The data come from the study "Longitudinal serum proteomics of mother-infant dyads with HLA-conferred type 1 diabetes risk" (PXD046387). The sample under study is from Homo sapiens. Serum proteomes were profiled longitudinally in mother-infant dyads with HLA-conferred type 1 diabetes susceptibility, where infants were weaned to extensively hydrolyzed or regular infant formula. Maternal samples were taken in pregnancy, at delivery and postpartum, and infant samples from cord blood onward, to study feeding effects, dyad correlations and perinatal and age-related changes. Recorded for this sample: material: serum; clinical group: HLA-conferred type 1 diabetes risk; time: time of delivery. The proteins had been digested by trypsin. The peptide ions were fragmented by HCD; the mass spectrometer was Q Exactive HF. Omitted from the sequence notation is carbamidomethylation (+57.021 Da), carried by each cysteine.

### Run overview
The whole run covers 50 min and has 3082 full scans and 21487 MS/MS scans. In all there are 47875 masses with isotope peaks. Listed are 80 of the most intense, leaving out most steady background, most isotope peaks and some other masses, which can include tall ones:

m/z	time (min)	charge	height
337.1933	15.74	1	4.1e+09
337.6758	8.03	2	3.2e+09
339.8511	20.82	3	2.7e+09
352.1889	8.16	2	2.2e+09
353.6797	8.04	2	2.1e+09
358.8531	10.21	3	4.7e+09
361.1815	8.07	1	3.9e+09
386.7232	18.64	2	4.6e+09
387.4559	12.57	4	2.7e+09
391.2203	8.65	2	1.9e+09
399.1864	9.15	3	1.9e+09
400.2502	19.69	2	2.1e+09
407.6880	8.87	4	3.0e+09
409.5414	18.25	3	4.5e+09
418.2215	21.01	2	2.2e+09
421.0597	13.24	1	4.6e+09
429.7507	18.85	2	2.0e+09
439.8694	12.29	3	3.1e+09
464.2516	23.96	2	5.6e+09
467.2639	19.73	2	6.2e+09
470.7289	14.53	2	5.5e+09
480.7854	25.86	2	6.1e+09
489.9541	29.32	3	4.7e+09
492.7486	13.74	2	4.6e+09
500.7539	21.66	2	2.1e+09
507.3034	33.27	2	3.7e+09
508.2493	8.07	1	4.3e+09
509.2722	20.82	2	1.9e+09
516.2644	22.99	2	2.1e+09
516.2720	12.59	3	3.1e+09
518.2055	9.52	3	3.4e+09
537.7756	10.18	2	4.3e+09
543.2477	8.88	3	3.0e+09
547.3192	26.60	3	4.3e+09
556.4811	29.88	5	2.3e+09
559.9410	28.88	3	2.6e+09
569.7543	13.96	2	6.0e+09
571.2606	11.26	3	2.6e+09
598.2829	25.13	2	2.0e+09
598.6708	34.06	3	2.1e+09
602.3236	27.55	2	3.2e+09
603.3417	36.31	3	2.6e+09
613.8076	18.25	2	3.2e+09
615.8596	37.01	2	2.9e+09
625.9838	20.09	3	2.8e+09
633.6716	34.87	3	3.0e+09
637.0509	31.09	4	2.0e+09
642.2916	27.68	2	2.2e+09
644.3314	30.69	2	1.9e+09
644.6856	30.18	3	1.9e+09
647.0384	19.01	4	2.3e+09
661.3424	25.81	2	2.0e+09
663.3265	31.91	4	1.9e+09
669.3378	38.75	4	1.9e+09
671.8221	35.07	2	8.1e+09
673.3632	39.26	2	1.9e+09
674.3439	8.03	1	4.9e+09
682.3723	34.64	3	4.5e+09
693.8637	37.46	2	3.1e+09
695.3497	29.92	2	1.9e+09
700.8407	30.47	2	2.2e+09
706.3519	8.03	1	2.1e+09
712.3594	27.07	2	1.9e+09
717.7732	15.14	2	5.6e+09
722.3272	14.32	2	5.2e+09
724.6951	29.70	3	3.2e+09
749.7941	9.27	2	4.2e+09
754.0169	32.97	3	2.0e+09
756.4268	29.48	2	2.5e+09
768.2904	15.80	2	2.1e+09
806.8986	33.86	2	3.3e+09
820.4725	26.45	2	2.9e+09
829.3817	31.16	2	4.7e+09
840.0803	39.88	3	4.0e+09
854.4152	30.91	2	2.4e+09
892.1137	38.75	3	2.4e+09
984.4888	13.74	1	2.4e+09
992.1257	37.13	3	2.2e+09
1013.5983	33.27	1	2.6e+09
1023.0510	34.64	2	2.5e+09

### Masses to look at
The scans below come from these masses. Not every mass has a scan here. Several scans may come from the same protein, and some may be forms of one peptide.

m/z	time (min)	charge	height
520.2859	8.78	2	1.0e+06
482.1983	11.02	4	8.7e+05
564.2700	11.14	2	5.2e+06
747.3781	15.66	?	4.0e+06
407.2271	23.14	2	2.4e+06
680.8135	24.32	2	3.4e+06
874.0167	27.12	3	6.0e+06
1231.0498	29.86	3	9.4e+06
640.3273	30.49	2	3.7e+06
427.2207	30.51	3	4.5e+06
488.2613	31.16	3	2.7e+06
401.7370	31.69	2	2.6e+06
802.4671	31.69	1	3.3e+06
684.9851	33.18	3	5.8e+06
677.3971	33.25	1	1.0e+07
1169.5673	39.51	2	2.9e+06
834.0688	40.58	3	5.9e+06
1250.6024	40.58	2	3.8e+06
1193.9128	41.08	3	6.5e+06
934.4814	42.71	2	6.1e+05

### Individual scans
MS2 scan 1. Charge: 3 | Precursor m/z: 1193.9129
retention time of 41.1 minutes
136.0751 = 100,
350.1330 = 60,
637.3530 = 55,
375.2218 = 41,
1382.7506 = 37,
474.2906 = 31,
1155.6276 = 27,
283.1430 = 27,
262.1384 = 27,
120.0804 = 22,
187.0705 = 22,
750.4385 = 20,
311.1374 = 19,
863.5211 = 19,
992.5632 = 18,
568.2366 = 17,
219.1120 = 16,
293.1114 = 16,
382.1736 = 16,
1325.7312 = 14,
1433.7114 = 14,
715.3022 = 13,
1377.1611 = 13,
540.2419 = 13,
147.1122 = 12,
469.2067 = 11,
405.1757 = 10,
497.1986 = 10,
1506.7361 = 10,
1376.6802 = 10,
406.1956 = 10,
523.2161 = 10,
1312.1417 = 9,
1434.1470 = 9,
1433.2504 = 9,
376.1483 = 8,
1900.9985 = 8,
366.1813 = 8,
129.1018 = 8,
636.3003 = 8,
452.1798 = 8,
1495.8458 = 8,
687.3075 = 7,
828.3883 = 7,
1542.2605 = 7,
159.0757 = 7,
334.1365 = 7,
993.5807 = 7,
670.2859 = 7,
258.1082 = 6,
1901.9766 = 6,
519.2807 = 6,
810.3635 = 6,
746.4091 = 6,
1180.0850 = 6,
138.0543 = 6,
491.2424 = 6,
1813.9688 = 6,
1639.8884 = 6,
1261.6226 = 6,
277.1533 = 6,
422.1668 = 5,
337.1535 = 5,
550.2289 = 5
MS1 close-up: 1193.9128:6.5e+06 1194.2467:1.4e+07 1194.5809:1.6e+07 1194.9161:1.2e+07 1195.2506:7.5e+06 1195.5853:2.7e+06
Suggested sequence: GEYFAFLETYGTHYSSSGSLGGLYELIYVLDK
Estimated confidence: 0.99
From: Complement component C9 (C9, P02748)
Identified fragments: y1 at 147.1122 | y2 at 262.1384 | y3 at 375.2218 | y4 at 474.2906 | y5 at 637.3530 | y6 at 750.4385 | y7 at 863.5211 | y8 at 992.5632 | y9 at 1155.6276 | y11 at 1325.7312 | y12 at 1382.7506 | y13 at 1495.8458 | y15 at 1639.8884 | y18 at 1900.9985 | y22^2 at 1180.0850 | y23^2 at 1261.6226 | y24^2 at 1312.1417 | y27^2 at 1506.7361 | y28^2 at 1542.2605 | b2 at 187.0705 | b3 at 350.1330 | b4 at 497.1986 | b5 at 568.2366 | b6 at 715.3022 | b7 at 828.3883 | y1-H2O at 129.1018 | b5-H2O at 550.2289 | a2 at 159.0757 | a4 at 469.2067 | a5 at 540.2419 | a6 at 687.3075 | int FA at 219.1120 | int LY at 277.1533 | int YF-CO at 283.1430 | int EY at 293.1114 | int YF at 311.1374 | int FAF at 366.1813 | int YFA at 382.1736 | int LYE at 406.1956 | int LYEL at 519.2807 | imm F at 120.0804 | imm Y at 136.0751

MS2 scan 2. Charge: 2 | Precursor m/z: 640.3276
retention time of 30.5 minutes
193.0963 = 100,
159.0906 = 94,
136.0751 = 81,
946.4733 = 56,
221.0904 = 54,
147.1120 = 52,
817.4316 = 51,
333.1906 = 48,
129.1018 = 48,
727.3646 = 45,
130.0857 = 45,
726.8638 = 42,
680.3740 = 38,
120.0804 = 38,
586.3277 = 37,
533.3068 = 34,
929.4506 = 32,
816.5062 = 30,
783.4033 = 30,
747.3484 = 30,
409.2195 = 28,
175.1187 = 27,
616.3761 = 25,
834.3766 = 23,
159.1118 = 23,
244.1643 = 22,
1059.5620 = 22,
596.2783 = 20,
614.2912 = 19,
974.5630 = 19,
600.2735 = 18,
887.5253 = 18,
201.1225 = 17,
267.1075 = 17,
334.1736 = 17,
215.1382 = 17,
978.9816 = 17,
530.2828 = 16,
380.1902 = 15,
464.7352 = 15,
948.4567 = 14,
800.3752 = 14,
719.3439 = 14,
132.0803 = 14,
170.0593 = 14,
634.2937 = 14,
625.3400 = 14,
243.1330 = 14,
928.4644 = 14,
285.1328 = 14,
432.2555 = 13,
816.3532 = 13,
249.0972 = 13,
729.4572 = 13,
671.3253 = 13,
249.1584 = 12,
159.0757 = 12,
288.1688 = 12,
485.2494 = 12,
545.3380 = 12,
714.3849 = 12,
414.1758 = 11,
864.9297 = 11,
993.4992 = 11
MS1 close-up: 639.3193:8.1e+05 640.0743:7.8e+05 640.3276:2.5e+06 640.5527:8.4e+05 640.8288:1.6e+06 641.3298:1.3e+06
Suggested sequence: GYIEHFSLWK
Estimated confidence: 0.99
From: Pappalysin-1 (PAPPA, Q13219)
Identified fragments: y1 at 147.1120 | y2 at 333.1906 | y4 at 533.3068 | y5 at 680.3740 | y6 at 817.4316 | y6^2 at 409.2195 | y7 at 946.4733 | y8 at 1059.5620 | y8^2 at 530.2828 | b2 at 221.0904 | b3 at 334.1736 | b5 at 600.2735 | b6 at 747.3484 | b7 at 834.3766 | y1-H2O at 129.1018 | y1-NH3 at 130.0857 | y7-H2O at 928.4644 | y7-H2O^2 at 464.7352 | b8-H2O at 929.4506 | a2 at 193.0963 | a6 at 719.3439 | int SL at 201.1225 | int IE-CO at 215.1382 | int IE at 243.1330 | int EH-H2O at 249.0972 | int EH at 267.1075 | int HF at 285.1328 | int IEH at 380.1902 | int EHF at 414.1758 | int HFSL at 485.2494 | imm F at 120.0804 | imm Y at 136.0751 | imm W at 159.0906

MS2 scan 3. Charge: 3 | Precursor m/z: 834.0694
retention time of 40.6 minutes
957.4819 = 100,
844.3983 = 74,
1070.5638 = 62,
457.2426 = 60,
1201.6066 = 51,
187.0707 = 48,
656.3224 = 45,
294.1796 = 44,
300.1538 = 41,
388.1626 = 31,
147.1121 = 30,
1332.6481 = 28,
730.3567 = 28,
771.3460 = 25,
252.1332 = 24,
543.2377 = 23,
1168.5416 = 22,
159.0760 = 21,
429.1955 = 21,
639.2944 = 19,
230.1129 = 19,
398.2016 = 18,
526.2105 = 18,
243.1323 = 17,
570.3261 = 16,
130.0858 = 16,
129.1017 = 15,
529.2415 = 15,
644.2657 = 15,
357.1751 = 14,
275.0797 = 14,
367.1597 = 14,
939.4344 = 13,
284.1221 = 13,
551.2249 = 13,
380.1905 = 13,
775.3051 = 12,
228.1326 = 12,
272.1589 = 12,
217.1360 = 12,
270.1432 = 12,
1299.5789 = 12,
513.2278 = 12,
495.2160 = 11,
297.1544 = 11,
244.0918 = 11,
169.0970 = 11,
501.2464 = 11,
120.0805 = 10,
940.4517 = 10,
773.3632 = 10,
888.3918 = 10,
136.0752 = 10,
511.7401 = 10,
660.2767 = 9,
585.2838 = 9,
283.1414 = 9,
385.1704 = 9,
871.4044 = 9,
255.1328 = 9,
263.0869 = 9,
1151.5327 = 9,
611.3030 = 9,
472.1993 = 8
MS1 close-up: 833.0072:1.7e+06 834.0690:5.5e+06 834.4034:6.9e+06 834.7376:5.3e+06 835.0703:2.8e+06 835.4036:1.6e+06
Suggested sequence: DALENIDPATQMMILNCIYFK
Estimated confidence: 0.99
From: Heparin cofactor 2 (SERPIND1, P05546)
Identified fragments: y1 at 147.1121 | y2 at 294.1796 | y3 at 457.2426 | y4 at 570.3261 | y5 at 730.3567 | y6 at 844.3983 | y7 at 957.4819 | y8 at 1070.5638 | y9 at 1201.6066 | y10 at 1332.6481 | b2 at 187.0707 | b3 at 300.1538 | b4 at 429.1955 | b5 at 543.2377 | b6 at 656.3224 | b7 at 771.3460 | b9 at 939.4344 | b11 at 1168.5416 | b12 at 1299.5789 | y1-H2O at 129.1017 | y1-NH3 at 130.0858 | y7-NH3 at 940.4517 | b5-NH3 at 526.2105 | b6-NH3 at 639.2944 | a2 at 159.0760 | a3 at 272.1589 | int PA at 169.0970 | int NI at 228.1326 | int TQ at 230.1129 | int LE at 243.1323 | int EN at 244.0918 | int PAT-H2O at 252.1332 | int MM at 263.0869 | int PAT at 270.1432 | int NC at 275.0797 | int DPA at 284.1221 | int LEN at 357.1751 | int DPAT at 385.1704 | int LNC at 388.1626 | int PATQ at 398.2016 | int ENID at 472.1993 | int ILNC at 501.2464 | int PATQM at 529.2415 | int NCIY at 551.2249 | int PATQMM at 660.2767 | imm F at 120.0805 | imm Y at 136.0752

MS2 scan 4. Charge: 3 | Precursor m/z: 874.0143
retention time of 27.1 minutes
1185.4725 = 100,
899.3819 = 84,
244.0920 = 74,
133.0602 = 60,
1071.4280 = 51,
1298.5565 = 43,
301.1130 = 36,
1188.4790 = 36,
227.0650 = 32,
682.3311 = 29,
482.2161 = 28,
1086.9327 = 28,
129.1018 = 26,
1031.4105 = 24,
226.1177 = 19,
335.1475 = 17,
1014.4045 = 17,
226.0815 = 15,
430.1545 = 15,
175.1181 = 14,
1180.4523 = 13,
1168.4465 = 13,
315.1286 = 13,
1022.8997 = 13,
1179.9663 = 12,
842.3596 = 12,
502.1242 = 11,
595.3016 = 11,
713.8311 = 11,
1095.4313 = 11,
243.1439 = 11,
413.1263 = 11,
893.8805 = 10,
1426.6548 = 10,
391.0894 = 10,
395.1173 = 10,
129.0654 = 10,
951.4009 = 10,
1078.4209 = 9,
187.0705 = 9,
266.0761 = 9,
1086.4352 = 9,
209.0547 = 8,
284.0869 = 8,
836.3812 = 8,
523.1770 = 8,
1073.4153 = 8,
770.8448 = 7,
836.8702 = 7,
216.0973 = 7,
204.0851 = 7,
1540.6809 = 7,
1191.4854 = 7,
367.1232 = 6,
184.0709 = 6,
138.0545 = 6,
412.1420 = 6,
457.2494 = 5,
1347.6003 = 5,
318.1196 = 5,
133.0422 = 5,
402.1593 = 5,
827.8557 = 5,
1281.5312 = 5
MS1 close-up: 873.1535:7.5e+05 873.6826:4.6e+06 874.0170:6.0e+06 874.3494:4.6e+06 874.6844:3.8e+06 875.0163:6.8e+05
Suggested sequence: DQGEQCDDMNKINGDGCSLFCR as its M+1 isotope
Estimated confidence: 0.99
From: Pappalysin-1 (PAPPA, Q13219)
Identified fragments: y1 at 175.1181 | y2 at 335.1475 | y3 at 482.2161 | y4 at 595.3016 | y5 at 682.3311 | y6 at 842.3596 | y7 at 899.3819 | y8 at 1014.4045 | y9 at 1071.4280 | y10 at 1185.4725 | y11 at 1298.5565 | y12 at 1426.6548 | y12^2 at 713.8311 | y13 at 1540.6809 | y13^2 at 770.8448 | y15^2 at 893.8805 | y16^2 at 951.4009 | y17^2 at 1031.4105 | y18^2 at 1095.4313 | y20^2 at 1188.4790 | b2 at 244.0920 | b3 at 301.1130 | b4 at 430.1545 | y2-NH3 at 318.1196 | y10-NH3 at 1168.4465 | y11-NH3 at 1281.5312 | y14-NH3^2 at 827.8557 | y17-NH3^2 at 1022.8997 | y18-H2O^2 at 1086.4352 | y18-NH3^2 at 1086.9327 | y20-NH3^2 at 1179.9663 | b2-H2O at 226.0815 | b2-NH3 at 227.0650 | b3-NH3 at 284.0869 | b4-H2O at 412.1420 | b4-NH3 at 413.1263 | a2 at 216.0973 | a4 at 402.1593 | int GE at 187.0705 | int NK at 243.1439 | int QGE at 315.1286 | int CDD at 391.0894 | imm C(cam) at 133.0422

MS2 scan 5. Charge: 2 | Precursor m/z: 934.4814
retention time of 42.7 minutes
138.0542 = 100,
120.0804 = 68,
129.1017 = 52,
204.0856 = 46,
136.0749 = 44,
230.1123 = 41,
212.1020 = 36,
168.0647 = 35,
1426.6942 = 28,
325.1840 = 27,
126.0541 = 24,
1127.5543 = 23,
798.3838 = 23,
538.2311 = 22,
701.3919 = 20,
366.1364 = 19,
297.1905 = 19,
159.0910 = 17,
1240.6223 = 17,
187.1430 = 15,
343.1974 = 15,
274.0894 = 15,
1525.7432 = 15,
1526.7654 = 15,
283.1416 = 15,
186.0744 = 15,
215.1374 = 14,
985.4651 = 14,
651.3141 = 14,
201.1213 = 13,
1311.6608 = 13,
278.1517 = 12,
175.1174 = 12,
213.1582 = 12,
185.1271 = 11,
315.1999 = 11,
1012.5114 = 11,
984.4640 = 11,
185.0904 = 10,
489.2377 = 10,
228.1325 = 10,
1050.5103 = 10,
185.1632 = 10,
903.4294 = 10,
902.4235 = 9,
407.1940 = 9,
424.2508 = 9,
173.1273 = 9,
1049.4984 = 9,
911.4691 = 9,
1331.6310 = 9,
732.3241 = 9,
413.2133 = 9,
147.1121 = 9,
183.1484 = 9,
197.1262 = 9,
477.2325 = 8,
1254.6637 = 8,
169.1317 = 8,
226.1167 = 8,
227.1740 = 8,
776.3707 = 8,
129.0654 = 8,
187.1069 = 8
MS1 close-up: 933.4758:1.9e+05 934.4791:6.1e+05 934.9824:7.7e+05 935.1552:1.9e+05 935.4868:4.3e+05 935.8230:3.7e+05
Suggested sequence: GATIVDALDTLFIMEMK
Estimated confidence: 0.99
From: Mannosyl-oligosaccharide 1,2-alpha-mannosidase IA (MAN1A1, P33908)
Identified fragments: y1 at 147.1121 | y2 at 278.1517 | y3 at 407.1940 | y4 at 538.2311 | y5 at 651.3141 | y6 at 798.3838 | y7 at 911.4691 | y8 at 1012.5114 | y9 at 1127.5543 | y10 at 1240.6223 | y11 at 1311.6608 | y12 at 1426.6942 | y13 at 1525.7432 | b2 at 129.0654 | b3 at 230.1123 | b4 at 343.1974 | y1-H2O at 129.1017 | b3-H2O at 212.1020 | b4-H2O at 325.1840 | b5-H2O at 424.2508 | a4 at 315.1999 | int DTLF at 477.2325 | imm F at 120.0804

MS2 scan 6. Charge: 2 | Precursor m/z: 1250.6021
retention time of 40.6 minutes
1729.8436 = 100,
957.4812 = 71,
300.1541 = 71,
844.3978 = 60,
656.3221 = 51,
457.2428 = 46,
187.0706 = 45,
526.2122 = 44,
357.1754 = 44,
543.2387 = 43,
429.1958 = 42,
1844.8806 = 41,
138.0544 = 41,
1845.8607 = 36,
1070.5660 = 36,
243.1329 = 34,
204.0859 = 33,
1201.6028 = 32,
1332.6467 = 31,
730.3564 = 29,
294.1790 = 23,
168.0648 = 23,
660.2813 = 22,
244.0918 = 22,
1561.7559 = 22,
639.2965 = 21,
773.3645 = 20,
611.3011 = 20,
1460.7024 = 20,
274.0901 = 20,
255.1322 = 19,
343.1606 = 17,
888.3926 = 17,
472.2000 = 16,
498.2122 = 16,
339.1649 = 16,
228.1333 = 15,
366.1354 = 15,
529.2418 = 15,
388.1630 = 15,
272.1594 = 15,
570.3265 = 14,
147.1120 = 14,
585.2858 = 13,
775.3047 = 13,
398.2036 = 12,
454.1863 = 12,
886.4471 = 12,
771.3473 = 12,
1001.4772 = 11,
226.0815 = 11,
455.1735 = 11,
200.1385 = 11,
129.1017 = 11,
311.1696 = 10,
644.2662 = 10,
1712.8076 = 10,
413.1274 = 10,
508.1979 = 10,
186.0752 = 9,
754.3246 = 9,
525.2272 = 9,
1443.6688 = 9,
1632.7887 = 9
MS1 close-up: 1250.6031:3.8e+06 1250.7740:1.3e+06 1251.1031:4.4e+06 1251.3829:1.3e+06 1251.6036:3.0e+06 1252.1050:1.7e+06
The same neutral mass as scan 3, in a different charge state and at about the same time. Recurring here: scan 3's y3, y4, y5, y6, y7, y8, y9 and y10.
Suggested sequence: DALENIDPATQMMILNCIYFK
Estimated confidence: 0.99
From: Heparin cofactor 2 (SERPIND1, P05546)
Identified fragments: y1 at 147.1120 | y2 at 294.1790 | y3 at 457.2428 | y4 at 570.3265 | y5 at 730.3564 | y6 at 844.3978 | y7 at 957.4812 | y8 at 1070.5660 | y9 at 1201.6028 | y10 at 1332.6467 | y11 at 1460.7024 | y12 at 1561.7559 | y13 at 1632.7887 | y14 at 1729.8436 | y15 at 1844.8806 | b2 at 187.0706 | b3 at 300.1541 | b4 at 429.1958 | b5 at 543.2387 | b6 at 656.3221 | b7 at 771.3473 | y1-H2O at 129.1017 | y11-NH3 at 1443.6688 | y14-NH3 at 1712.8076 | b5-H2O at 525.2272 | b5-NH3 at 526.2122 | b6-NH3 at 639.2965 | b7-NH3 at 754.3246 | a3 at 272.1594 | int NI-CO at 200.1385 | int EN-H2O at 226.0815 | int NI at 228.1333 | int LE at 243.1329 | int EN at 244.0918 | int LEN-H2O at 339.1649 | int NID at 343.1606 | int LEN at 357.1754 | int LNC at 388.1630 | int PATQ at 398.2036 | int ENID at 472.2000 | int PATQM at 529.2418 | int PATQMM at 660.2813

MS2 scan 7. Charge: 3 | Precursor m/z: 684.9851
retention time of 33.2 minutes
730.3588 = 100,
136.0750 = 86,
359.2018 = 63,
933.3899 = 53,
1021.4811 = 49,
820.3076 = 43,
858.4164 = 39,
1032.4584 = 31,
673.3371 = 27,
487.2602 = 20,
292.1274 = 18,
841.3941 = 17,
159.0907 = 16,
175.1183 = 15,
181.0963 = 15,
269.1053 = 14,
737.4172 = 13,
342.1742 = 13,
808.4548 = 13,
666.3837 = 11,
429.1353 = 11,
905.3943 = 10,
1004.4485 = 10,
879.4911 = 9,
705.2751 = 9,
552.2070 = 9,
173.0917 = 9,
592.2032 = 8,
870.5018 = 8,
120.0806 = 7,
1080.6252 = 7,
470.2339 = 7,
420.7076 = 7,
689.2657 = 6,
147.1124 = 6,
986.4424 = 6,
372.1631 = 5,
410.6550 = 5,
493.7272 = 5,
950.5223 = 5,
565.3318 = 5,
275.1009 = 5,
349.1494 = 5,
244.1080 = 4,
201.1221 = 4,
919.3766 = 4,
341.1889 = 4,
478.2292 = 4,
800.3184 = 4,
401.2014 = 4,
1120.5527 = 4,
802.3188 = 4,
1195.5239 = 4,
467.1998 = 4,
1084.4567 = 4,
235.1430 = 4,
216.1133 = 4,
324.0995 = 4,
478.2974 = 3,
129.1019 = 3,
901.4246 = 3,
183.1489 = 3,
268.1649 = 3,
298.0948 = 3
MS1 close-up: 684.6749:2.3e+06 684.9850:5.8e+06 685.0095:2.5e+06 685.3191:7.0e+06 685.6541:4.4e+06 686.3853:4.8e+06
Suggested sequence: MHCYLDLVYQGWQPSR
Estimated confidence: 0.99
From: Pappalysin-1 (PAPPA, Q13219)
Identified fragments: y1 at 175.1183 | y3 at 359.2018 | y4 at 487.2602 | y5 at 673.3371 | y6 at 730.3588 | y7 at 858.4164 | y8 at 1021.4811 | y9 at 1120.5527 | b2 at 269.1053 | b3 at 429.1353 | b4 at 592.2032 | b5 at 705.2751 | b6 at 820.3076 | b6^2 at 410.6550 | b7 at 933.3899 | b7^2 at 467.1998 | b8 at 1032.4584 | b9 at 1195.5239 | y3-H2O at 341.1889 | y3-NH3 at 342.1742 | y4-NH3 at 470.2339 | y7-NH3 at 841.3941 | y7-H2O^2 at 420.7076 | y8-NH3 at 1004.4485 | a7 at 905.3943 | int GW-CO at 216.1133 | int GW at 244.1080 | int YQ at 292.1274 | int HC at 298.0948 | int CY at 324.0995 | int YQG at 349.1494 | int QGW at 372.1631 | int CYLD at 552.2070 | imm Y at 136.0750 | imm W at 159.0907

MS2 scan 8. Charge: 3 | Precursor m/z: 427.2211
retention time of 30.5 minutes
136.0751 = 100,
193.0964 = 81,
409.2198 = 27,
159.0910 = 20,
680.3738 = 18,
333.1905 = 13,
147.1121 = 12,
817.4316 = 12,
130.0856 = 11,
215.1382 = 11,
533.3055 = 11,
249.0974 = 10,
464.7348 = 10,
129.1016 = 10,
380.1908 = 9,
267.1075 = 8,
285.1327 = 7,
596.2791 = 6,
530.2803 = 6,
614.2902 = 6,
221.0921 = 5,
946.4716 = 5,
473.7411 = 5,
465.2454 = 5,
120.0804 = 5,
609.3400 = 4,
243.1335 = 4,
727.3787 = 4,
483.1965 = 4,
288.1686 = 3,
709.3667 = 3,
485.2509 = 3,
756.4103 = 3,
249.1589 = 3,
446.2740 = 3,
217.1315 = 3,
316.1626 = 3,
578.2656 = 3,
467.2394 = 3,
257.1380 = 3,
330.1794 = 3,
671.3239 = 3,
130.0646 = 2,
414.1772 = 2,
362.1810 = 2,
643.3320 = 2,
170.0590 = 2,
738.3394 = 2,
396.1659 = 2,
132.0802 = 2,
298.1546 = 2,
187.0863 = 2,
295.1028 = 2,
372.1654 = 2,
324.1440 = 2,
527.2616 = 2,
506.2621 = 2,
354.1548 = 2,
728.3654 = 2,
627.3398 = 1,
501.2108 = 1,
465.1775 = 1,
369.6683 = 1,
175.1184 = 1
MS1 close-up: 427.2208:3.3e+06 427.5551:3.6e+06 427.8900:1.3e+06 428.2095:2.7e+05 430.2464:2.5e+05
The same neutral mass as scan 2, at another charge and at about the same time. The peaks in common include scan 2's y1, y2, y4, y5, y6, y6^2, y7 and y8^2.
Suggested sequence: GYIEHFSLWK
Estimated confidence: 0.99
From: Pappalysin-1 (PAPPA, Q13219)
Identified fragments: y1 at 147.1121 | y2 at 333.1905 | y3 at 446.2740 | y4 at 533.3055 | y5 at 680.3738 | y6 at 817.4316 | y6^2 at 409.2198 | y7 at 946.4716 | y7^2 at 473.7411 | y8^2 at 530.2803 | b2 at 221.0921 | y1-H2O at 129.1016 | y1-NH3 at 130.0856 | y7-H2O^2 at 464.7348 | b3-H2O at 316.1626 | a2 at 193.0964 | int IE-CO at 215.1382 | int IE at 243.1335 | int EH-H2O at 249.0974 | int HF-CO at 257.1380 | int EH at 267.1075 | int HF at 285.1327 | int HFS-H2O at 354.1548 | int IEH-H2O at 362.1810 | int HFS at 372.1654 | int IEH at 380.1908 | int EHF-H2O at 396.1659 | int EHF at 414.1772 | int HFSL at 485.2509 | int IEHF at 527.2616 | imm F at 120.0804 | imm Y at 136.0751 | imm W at 159.0910

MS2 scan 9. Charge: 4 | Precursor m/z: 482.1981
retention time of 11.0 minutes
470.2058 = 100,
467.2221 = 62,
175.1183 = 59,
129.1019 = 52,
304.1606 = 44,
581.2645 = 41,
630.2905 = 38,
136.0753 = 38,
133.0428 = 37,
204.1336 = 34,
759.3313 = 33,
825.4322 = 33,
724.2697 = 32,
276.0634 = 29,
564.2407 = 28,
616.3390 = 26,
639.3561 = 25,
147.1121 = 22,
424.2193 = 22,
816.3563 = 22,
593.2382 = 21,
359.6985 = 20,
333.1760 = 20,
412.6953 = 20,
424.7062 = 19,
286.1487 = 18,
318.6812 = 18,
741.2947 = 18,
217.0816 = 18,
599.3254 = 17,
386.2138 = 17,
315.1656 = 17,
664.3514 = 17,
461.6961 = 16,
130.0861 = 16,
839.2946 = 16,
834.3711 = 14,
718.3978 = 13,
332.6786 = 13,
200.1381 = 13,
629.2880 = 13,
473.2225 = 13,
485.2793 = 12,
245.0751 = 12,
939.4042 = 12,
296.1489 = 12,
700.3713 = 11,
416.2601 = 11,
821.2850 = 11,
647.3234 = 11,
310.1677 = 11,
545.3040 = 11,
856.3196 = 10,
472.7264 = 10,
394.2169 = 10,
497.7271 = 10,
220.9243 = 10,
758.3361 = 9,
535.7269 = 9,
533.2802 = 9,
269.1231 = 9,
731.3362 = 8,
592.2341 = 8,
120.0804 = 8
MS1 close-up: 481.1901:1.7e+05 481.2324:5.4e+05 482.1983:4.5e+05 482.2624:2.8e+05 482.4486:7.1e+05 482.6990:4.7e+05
Suggested sequence: KQHNGVCDMDCNYER
Estimated confidence: 0.99
From: Pappalysin-1 (PAPPA, Q13219)
Identified fragments: y1 at 175.1183 | y2 at 304.1606 | y3 at 467.2221 | y4 at 581.2645 | y5 at 741.2947 | y6 at 856.3196 | b3 at 394.2169 | b6 at 664.3514 | b6^2 at 332.6786 | b7^2 at 412.6953 | b8 at 939.4042 | b8^2 at 470.2058 | b9^2 at 535.7269 | b10^2 at 593.2382 | y2-H2O at 286.1487 | y4-NH3 at 564.2407 | y5-NH3 at 724.2697 | y6-NH3 at 839.2946 | b2-H2O^2 at 120.0804 | b6-NH3 at 647.3234 | b8-NH3^2 at 461.6961 | int CD at 276.0634 | imm C(cam) at 133.0428 | imm Y at 136.0753

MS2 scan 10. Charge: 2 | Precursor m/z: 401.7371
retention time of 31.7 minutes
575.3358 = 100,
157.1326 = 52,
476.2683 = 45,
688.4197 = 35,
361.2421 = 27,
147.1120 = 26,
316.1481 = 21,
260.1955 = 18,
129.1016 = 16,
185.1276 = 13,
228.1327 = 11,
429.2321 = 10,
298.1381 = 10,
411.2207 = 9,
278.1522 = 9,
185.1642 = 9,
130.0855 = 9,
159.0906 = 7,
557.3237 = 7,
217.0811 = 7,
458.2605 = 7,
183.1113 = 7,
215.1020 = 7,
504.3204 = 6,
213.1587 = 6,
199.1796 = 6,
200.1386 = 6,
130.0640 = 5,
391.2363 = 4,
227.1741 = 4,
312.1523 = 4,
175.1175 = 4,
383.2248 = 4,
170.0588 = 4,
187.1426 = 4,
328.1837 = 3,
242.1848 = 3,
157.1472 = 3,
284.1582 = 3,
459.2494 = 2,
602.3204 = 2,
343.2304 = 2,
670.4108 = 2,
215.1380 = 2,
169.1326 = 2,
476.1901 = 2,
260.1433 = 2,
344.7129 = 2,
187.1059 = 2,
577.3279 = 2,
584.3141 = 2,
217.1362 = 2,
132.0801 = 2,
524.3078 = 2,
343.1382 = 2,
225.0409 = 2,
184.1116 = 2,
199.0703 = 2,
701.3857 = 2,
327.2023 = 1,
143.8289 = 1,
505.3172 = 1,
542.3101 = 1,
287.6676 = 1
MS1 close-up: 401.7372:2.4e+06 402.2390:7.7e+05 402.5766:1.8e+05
Suggested sequence: NLVESLK
Estimated confidence: 0.95
From: Heparin cofactor 2 (SERPIND1, P05546)
Identified fragments: y1 at 147.1120 | y2 at 260.1955 | y4 at 476.2683 | y5 at 575.3358 | y6 at 688.4197 | y6^2 at 344.7129 | b2 at 228.1327 | b3 at 327.2023 | y1-H2O at 129.1016 | y1-NH3 at 130.0855 | y2-H2O at 242.1848 | y4-H2O at 458.2605 | y5-H2O at 557.3237 | y6-H2O at 670.4108 | a2 at 200.1386 | int LV-CO at 185.1642 | int ES-H2O at 199.0703 | int LV at 213.1587 | int ES at 217.0811 | int VES-H2O at 298.1381 | int VES at 316.1481 | int LVES at 429.2321

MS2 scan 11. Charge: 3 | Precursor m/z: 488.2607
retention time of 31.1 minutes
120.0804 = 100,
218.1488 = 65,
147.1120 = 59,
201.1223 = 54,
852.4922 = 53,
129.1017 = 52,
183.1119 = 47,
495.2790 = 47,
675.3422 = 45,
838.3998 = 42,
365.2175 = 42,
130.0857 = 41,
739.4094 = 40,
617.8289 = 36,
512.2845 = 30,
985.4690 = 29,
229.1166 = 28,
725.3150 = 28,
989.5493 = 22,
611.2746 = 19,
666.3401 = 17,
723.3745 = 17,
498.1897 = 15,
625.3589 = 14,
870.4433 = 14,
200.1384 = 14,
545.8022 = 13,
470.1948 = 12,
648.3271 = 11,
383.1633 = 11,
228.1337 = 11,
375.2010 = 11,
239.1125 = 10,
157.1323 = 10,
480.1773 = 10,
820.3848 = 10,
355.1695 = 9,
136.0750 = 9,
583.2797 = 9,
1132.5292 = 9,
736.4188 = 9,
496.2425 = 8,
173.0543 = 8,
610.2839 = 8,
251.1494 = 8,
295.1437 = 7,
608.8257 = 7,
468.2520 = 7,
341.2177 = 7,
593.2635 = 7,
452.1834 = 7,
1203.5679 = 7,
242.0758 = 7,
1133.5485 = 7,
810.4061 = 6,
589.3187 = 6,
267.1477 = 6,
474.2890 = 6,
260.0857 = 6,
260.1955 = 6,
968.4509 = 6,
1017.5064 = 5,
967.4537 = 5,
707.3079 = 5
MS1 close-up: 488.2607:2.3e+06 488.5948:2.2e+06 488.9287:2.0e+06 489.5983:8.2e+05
Suggested sequence: LDGSTHLNIFFAK
Estimated confidence: 0.99
From: Pappalysin-1 (PAPPA, Q13219)
Identified fragments: y1 at 147.1120 | y2 at 218.1488 | y3 at 365.2175 | y3^2 at 183.1119 | y4 at 512.2845 | y6 at 739.4094 | y7 at 852.4922 | y8 at 989.5493 | y8^2 at 495.2790 | y9^2 at 545.8022 | y10^2 at 589.3187 | y11^2 at 617.8289 | y12^2 at 675.3422 | b2 at 229.1166 | b6 at 611.2746 | b8 at 838.3998 | y1-H2O at 129.1017 | y1-NH3 at 130.0857 | y2-H2O at 200.1384 | y11-H2O^2 at 608.8257 | y12-H2O^2 at 666.3401 | b6-H2O at 593.2635 | b8-H2O at 820.3848 | a2 at 201.1223 | a6 at 583.2797 | a8 at 810.4061 | int DG at 173.0543 | int LN at 228.1337 | int TH at 239.1125 | int DGS-H2O at 242.0758 | int HL at 251.1494 | int DGS at 260.0857 | int FF-CO at 267.1477 | int FF at 295.1437 | int LNI at 341.2177 | int NIF at 375.2010 | int GSTH at 383.1633 | imm F at 120.0804

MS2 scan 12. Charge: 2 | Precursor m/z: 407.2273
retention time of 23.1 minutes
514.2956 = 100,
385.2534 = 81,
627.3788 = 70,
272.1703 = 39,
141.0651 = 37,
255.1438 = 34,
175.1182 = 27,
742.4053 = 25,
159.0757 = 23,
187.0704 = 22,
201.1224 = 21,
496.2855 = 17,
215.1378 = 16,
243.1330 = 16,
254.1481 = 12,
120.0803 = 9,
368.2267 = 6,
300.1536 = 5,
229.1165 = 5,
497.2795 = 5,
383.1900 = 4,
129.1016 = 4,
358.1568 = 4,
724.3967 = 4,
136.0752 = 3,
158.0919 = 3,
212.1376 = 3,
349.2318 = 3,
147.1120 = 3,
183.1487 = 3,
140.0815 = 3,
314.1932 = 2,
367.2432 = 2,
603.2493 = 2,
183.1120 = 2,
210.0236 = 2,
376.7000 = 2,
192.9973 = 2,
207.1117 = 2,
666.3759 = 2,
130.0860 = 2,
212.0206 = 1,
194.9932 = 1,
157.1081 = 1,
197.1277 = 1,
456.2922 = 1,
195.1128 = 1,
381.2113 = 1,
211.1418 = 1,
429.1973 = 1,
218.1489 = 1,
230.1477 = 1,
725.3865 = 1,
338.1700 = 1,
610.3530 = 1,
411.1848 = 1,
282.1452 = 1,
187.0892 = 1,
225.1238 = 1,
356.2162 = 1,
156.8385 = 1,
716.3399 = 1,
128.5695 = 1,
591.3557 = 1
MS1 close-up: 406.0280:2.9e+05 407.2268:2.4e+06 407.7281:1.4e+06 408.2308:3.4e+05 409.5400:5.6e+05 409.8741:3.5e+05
Suggested sequence: ADLELPR
Estimated confidence: 0.99
From: Pappalysin-1 (PAPPA, Q13219)
Identified fragments: y1 at 175.1182 | y2 at 272.1703 | y3 at 385.2534 | y4 at 514.2956 | y5 at 627.3788 | y5^2 at 314.1932 | y6 at 742.4053 | b2 at 187.0704 | b3 at 300.1536 | b4 at 429.1973 | y1-H2O at 157.1081 | y1-NH3 at 158.0919 | y2-NH3 at 255.1438 | y3-H2O at 367.2432 | y3-NH3 at 368.2267 | y4-H2O at 496.2855 | y5-NH3 at 610.3530 | y6-H2O at 724.3967 | b3-H2O at 282.1452 | b4-H2O at 411.1848 | a2 at 159.0757 | int LP-CO at 183.1487 | int DL-CO at 201.1224 | int LP at 211.1418 | int LE-CO at 215.1378 | int LE-H2O at 225.1238 | int DL at 229.1165 | int LE at 243.1330 | int LEL at 356.2162 | int DLE at 358.1568

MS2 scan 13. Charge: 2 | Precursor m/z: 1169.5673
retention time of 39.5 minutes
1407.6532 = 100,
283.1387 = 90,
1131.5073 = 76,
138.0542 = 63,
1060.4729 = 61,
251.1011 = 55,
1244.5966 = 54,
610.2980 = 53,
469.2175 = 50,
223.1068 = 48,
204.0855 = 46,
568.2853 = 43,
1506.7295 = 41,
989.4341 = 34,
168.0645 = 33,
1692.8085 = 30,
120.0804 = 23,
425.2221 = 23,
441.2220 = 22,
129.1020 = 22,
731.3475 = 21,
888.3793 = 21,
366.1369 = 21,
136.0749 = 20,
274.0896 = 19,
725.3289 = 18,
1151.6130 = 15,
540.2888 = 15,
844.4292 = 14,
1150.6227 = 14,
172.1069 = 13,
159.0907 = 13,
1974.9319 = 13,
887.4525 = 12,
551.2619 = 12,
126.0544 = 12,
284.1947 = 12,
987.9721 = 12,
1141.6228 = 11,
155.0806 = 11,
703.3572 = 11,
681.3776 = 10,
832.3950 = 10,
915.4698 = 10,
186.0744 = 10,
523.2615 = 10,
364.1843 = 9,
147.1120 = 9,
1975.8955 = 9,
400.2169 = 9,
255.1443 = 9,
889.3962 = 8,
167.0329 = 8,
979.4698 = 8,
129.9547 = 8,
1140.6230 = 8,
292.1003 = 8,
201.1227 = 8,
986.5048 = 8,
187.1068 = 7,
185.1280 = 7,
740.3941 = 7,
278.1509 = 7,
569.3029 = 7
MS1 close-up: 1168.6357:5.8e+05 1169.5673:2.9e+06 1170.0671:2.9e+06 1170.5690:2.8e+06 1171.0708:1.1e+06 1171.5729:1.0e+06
Suggested sequence: SYLPGQWVYLAATYDGQFMK
Estimated confidence: 0.99
From: Pappalysin-1 (PAPPA, Q13219)
Identified fragments: y1 at 147.1120 | y2 at 278.1509 | y3 at 425.2221 | y5 at 610.2980 | y6 at 725.3289 | y7 at 888.3793 | y8 at 989.4341 | y9 at 1060.4729 | y10 at 1131.5073 | y11 at 1244.5966 | y12 at 1407.6532 | y13 at 1506.7295 | y14 at 1692.8085 | y17 at 1974.9319 | y17^2 at 987.9721 | b2 at 251.1011 | b3 at 364.1843 | b7 at 832.3950 | y1-H2O at 129.1020 | a2 at 223.1068 | int PG at 155.0806 | int LA at 185.1280 | int PGQ at 283.1387 | int PGQW at 469.2175 | int PGQWV at 568.2853 | int PGQWVY at 731.3475 | imm F at 120.0804 | imm Y at 136.0749 | imm W at 159.0907

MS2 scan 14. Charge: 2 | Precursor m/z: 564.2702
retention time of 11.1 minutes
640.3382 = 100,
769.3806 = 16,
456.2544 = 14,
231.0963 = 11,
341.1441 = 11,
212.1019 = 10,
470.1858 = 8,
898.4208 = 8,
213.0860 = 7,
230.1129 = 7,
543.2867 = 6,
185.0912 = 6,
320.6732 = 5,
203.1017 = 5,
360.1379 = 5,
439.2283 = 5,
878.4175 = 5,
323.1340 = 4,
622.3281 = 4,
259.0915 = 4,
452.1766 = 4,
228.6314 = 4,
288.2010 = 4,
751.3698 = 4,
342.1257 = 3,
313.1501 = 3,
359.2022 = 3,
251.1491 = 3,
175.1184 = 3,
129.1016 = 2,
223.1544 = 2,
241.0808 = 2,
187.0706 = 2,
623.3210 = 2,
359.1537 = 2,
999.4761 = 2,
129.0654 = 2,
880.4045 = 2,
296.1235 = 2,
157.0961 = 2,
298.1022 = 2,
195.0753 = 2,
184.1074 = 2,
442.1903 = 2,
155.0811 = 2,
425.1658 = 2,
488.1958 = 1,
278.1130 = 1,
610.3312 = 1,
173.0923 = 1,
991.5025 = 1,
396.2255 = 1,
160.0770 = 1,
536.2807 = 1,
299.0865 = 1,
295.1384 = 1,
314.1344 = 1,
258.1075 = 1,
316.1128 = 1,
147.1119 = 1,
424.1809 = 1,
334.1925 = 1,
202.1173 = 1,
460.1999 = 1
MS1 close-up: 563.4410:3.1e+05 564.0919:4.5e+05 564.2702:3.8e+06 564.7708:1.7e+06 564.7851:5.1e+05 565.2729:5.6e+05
Suggested sequence: GATEEPSPPSR
Estimated confidence: 0.99
From: Pappalysin-1 (PAPPA, Q13219)
Identified fragments: y1 at 175.1184 | y3 at 359.2022 | y4 at 456.2544 | y5 at 543.2867 | y6 at 640.3382 | y6^2 at 320.6732 | y7 at 769.3806 | y8 at 898.4208 | y9 at 999.4761 | b2 at 129.0654 | b3 at 230.1129 | b4 at 359.1537 | b5 at 488.1958 | y4-NH3 at 439.2283 | y6-H2O at 622.3281 | y7-H2O at 751.3698 | y8-H2O at 880.4045 | b3-H2O at 212.1019 | b4-H2O at 341.1441 | b5-H2O at 470.1858 | a3 at 202.1173 | a5 at 460.1999 | int AT-H2O at 155.0811 | int PS-CO at 157.0961 | int AT at 173.0923 | int PS at 185.0912 | int TE-CO at 203.1017 | int TE-H2O at 213.0860 | int TE at 231.0963 | int EE-H2O at 241.0808 | int EE at 259.0915 | int EPS-H2O at 296.1235 | int EPS at 314.1344 | int TEE-H2O at 342.1257 | int TEE at 360.1379

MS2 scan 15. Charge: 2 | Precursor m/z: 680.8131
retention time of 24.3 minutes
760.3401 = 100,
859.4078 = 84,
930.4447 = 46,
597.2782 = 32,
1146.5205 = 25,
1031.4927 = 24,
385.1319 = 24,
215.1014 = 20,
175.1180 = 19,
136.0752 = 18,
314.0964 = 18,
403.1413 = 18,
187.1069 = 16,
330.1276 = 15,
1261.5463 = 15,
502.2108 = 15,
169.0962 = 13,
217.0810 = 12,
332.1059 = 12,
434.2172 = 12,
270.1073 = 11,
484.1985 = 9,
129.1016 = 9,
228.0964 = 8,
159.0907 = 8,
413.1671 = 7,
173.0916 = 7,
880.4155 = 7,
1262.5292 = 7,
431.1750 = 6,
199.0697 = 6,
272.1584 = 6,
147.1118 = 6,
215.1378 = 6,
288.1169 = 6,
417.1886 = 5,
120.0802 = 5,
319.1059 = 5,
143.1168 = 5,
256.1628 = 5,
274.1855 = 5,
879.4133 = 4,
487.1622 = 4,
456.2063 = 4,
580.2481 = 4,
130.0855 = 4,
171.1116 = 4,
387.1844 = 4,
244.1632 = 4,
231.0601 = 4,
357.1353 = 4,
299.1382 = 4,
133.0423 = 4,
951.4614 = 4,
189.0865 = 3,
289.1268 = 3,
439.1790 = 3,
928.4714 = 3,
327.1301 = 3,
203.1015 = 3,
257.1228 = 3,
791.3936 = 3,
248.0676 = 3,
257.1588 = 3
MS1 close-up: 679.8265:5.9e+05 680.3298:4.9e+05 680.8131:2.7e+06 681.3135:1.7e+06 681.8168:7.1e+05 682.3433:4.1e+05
Suggested sequence: AE(+14.02)DTAVYYCVR
Estimated confidence: 0.90
From: Probable non-functional immunoglobulin heavy variable 3-35 (IGHV3-35, A0A0C4DH35)
Identified fragments: y1 at 175.1180 | y2 at 274.1855 | y3 at 434.2172 | y4 at 597.2782 | y5 at 760.3401 | y6 at 859.4078 | y7 at 930.4447 | y8 at 1031.4927 | y9 at 1146.5205 | b2 at 215.1014 | b3 at 330.1276 | b4 at 431.1750 | b5 at 502.2108 | y2-NH3 at 257.1588 | y3-NH3 at 417.1886 | y4-NH3 at 580.2481 | b4-H2O at 413.1671 | b5-H2O at 484.1985 | a2 at 187.1069 | int AV-CO at 143.1168 | int AV at 171.1116 | int TA at 173.0916 | int DT-CO at 189.0865 | int DT-H2O at 199.0697 | int DT at 217.0810 | int DTA-H2O at 270.1073 | int TAV at 272.1584 | int DTA at 288.1169 | int YY-CO at 299.1382 | int YY at 327.1301 | int DTAV at 387.1844 | int YYC at 487.1622 | imm C(cam) at 133.0423 | imm Y at 136.0752

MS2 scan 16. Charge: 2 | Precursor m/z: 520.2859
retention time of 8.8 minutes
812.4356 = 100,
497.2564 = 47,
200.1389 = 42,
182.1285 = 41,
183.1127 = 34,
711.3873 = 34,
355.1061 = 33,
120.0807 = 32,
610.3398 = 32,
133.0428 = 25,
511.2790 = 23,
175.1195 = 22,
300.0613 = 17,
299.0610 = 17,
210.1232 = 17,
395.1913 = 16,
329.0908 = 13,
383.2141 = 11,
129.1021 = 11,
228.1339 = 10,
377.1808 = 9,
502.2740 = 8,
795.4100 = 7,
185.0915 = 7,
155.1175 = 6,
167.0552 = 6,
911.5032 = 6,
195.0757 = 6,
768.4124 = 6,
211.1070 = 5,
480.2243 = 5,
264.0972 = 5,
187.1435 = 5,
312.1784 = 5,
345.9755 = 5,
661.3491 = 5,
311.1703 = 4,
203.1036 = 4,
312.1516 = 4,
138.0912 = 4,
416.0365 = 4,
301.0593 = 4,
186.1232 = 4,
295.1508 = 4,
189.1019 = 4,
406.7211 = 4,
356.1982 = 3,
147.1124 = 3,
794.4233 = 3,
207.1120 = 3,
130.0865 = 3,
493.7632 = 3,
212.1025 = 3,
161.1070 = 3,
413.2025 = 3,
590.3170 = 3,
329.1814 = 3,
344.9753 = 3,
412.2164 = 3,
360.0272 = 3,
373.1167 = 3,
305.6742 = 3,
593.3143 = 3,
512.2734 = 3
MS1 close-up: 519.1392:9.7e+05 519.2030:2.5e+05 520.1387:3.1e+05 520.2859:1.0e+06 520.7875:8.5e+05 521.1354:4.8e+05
Suggested sequence: QVTTINAHR
Estimated confidence: 0.99
From: Pappalysin-1 (PAPPA, Q13219)
Identified fragments: y1 at 175.1195 | y2 at 312.1784 | y3 at 383.2141 | y4 at 497.2564 | y5 at 610.3398 | y5^2 at 305.6742 | y6 at 711.3873 | y6^2 at 356.1982 | y7 at 812.4356 | y7^2 at 406.7211 | y8 at 911.5032 | b2 at 228.1339 | b3 at 329.1814 | y2-NH3 at 295.1508 | y5-NH3 at 593.3143 | y7-H2O at 794.4233 | y7-NH3 at 795.4100 | b2-H2O at 210.1232 | b2-NH3 at 211.1070 | b3-H2O at 311.1703 | b3-NH3 at 312.1516 | b4-H2O at 412.2164 | b4-NH3 at 413.2025 | a2 at 200.1389 | p-H2O^2 at 511.2790 | int TT-H2O at 185.0915 | int TT at 203.1036

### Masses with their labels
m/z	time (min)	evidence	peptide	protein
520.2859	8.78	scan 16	QVTTINAHR	PAPPA
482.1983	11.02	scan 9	KQHNGVCDMDCNYER	PAPPA
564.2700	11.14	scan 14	GATEEPSPPSR	PAPPA
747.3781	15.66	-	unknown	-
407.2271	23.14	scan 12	ADLELPR	PAPPA
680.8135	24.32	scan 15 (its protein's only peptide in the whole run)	AE(+14.02)DTAVYYCVR	IGHV3-35 (rests on one peptide)
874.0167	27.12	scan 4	DQGEQCDDMNKINGDGCSLFCR as its M+1 isotope	PAPPA
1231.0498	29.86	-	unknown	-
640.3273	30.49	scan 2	GYIEHFSLWK	PAPPA
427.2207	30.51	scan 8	GYIEHFSLWK	PAPPA
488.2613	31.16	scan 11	LDGSTHLNIFFAK	PAPPA
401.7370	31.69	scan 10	NLVESLK	SERPIND1
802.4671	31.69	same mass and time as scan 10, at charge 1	NLVESLK	SERPIND1
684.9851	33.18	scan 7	MHCYLDLVYQGWQPSR	PAPPA
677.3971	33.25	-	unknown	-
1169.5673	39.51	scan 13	SYLPGQWVYLAATYDGQFMK	PAPPA
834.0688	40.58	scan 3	DALENIDPATQMMILNCIYFK	SERPIND1
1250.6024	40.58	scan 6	DALENIDPATQMMILNCIYFK	SERPIND1
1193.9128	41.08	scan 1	GEYFAFLETYGTHYSSSGSLGGLYELIYVLDK	C9
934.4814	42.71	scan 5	GATIVDALDTLFIMEMK	MAN1A1

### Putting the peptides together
- Scans 2, 4, 7, 8, 9, 11, 12, 13, 14 and 16: 9 peptides of Pappalysin-1 (PAPPA, Q13219). These scans cover residues 85-95, 110-116, 181-209, 251-260, 451-465, 507-519, 655-670 and 955-976 of its 1627 residues.
- Scans 3, 6 and 10: 2 peptides of Heparin cofactor 2 (SERPIND1, P05546). These scans cover residues 276-296 and 404-410 of its 499 residues.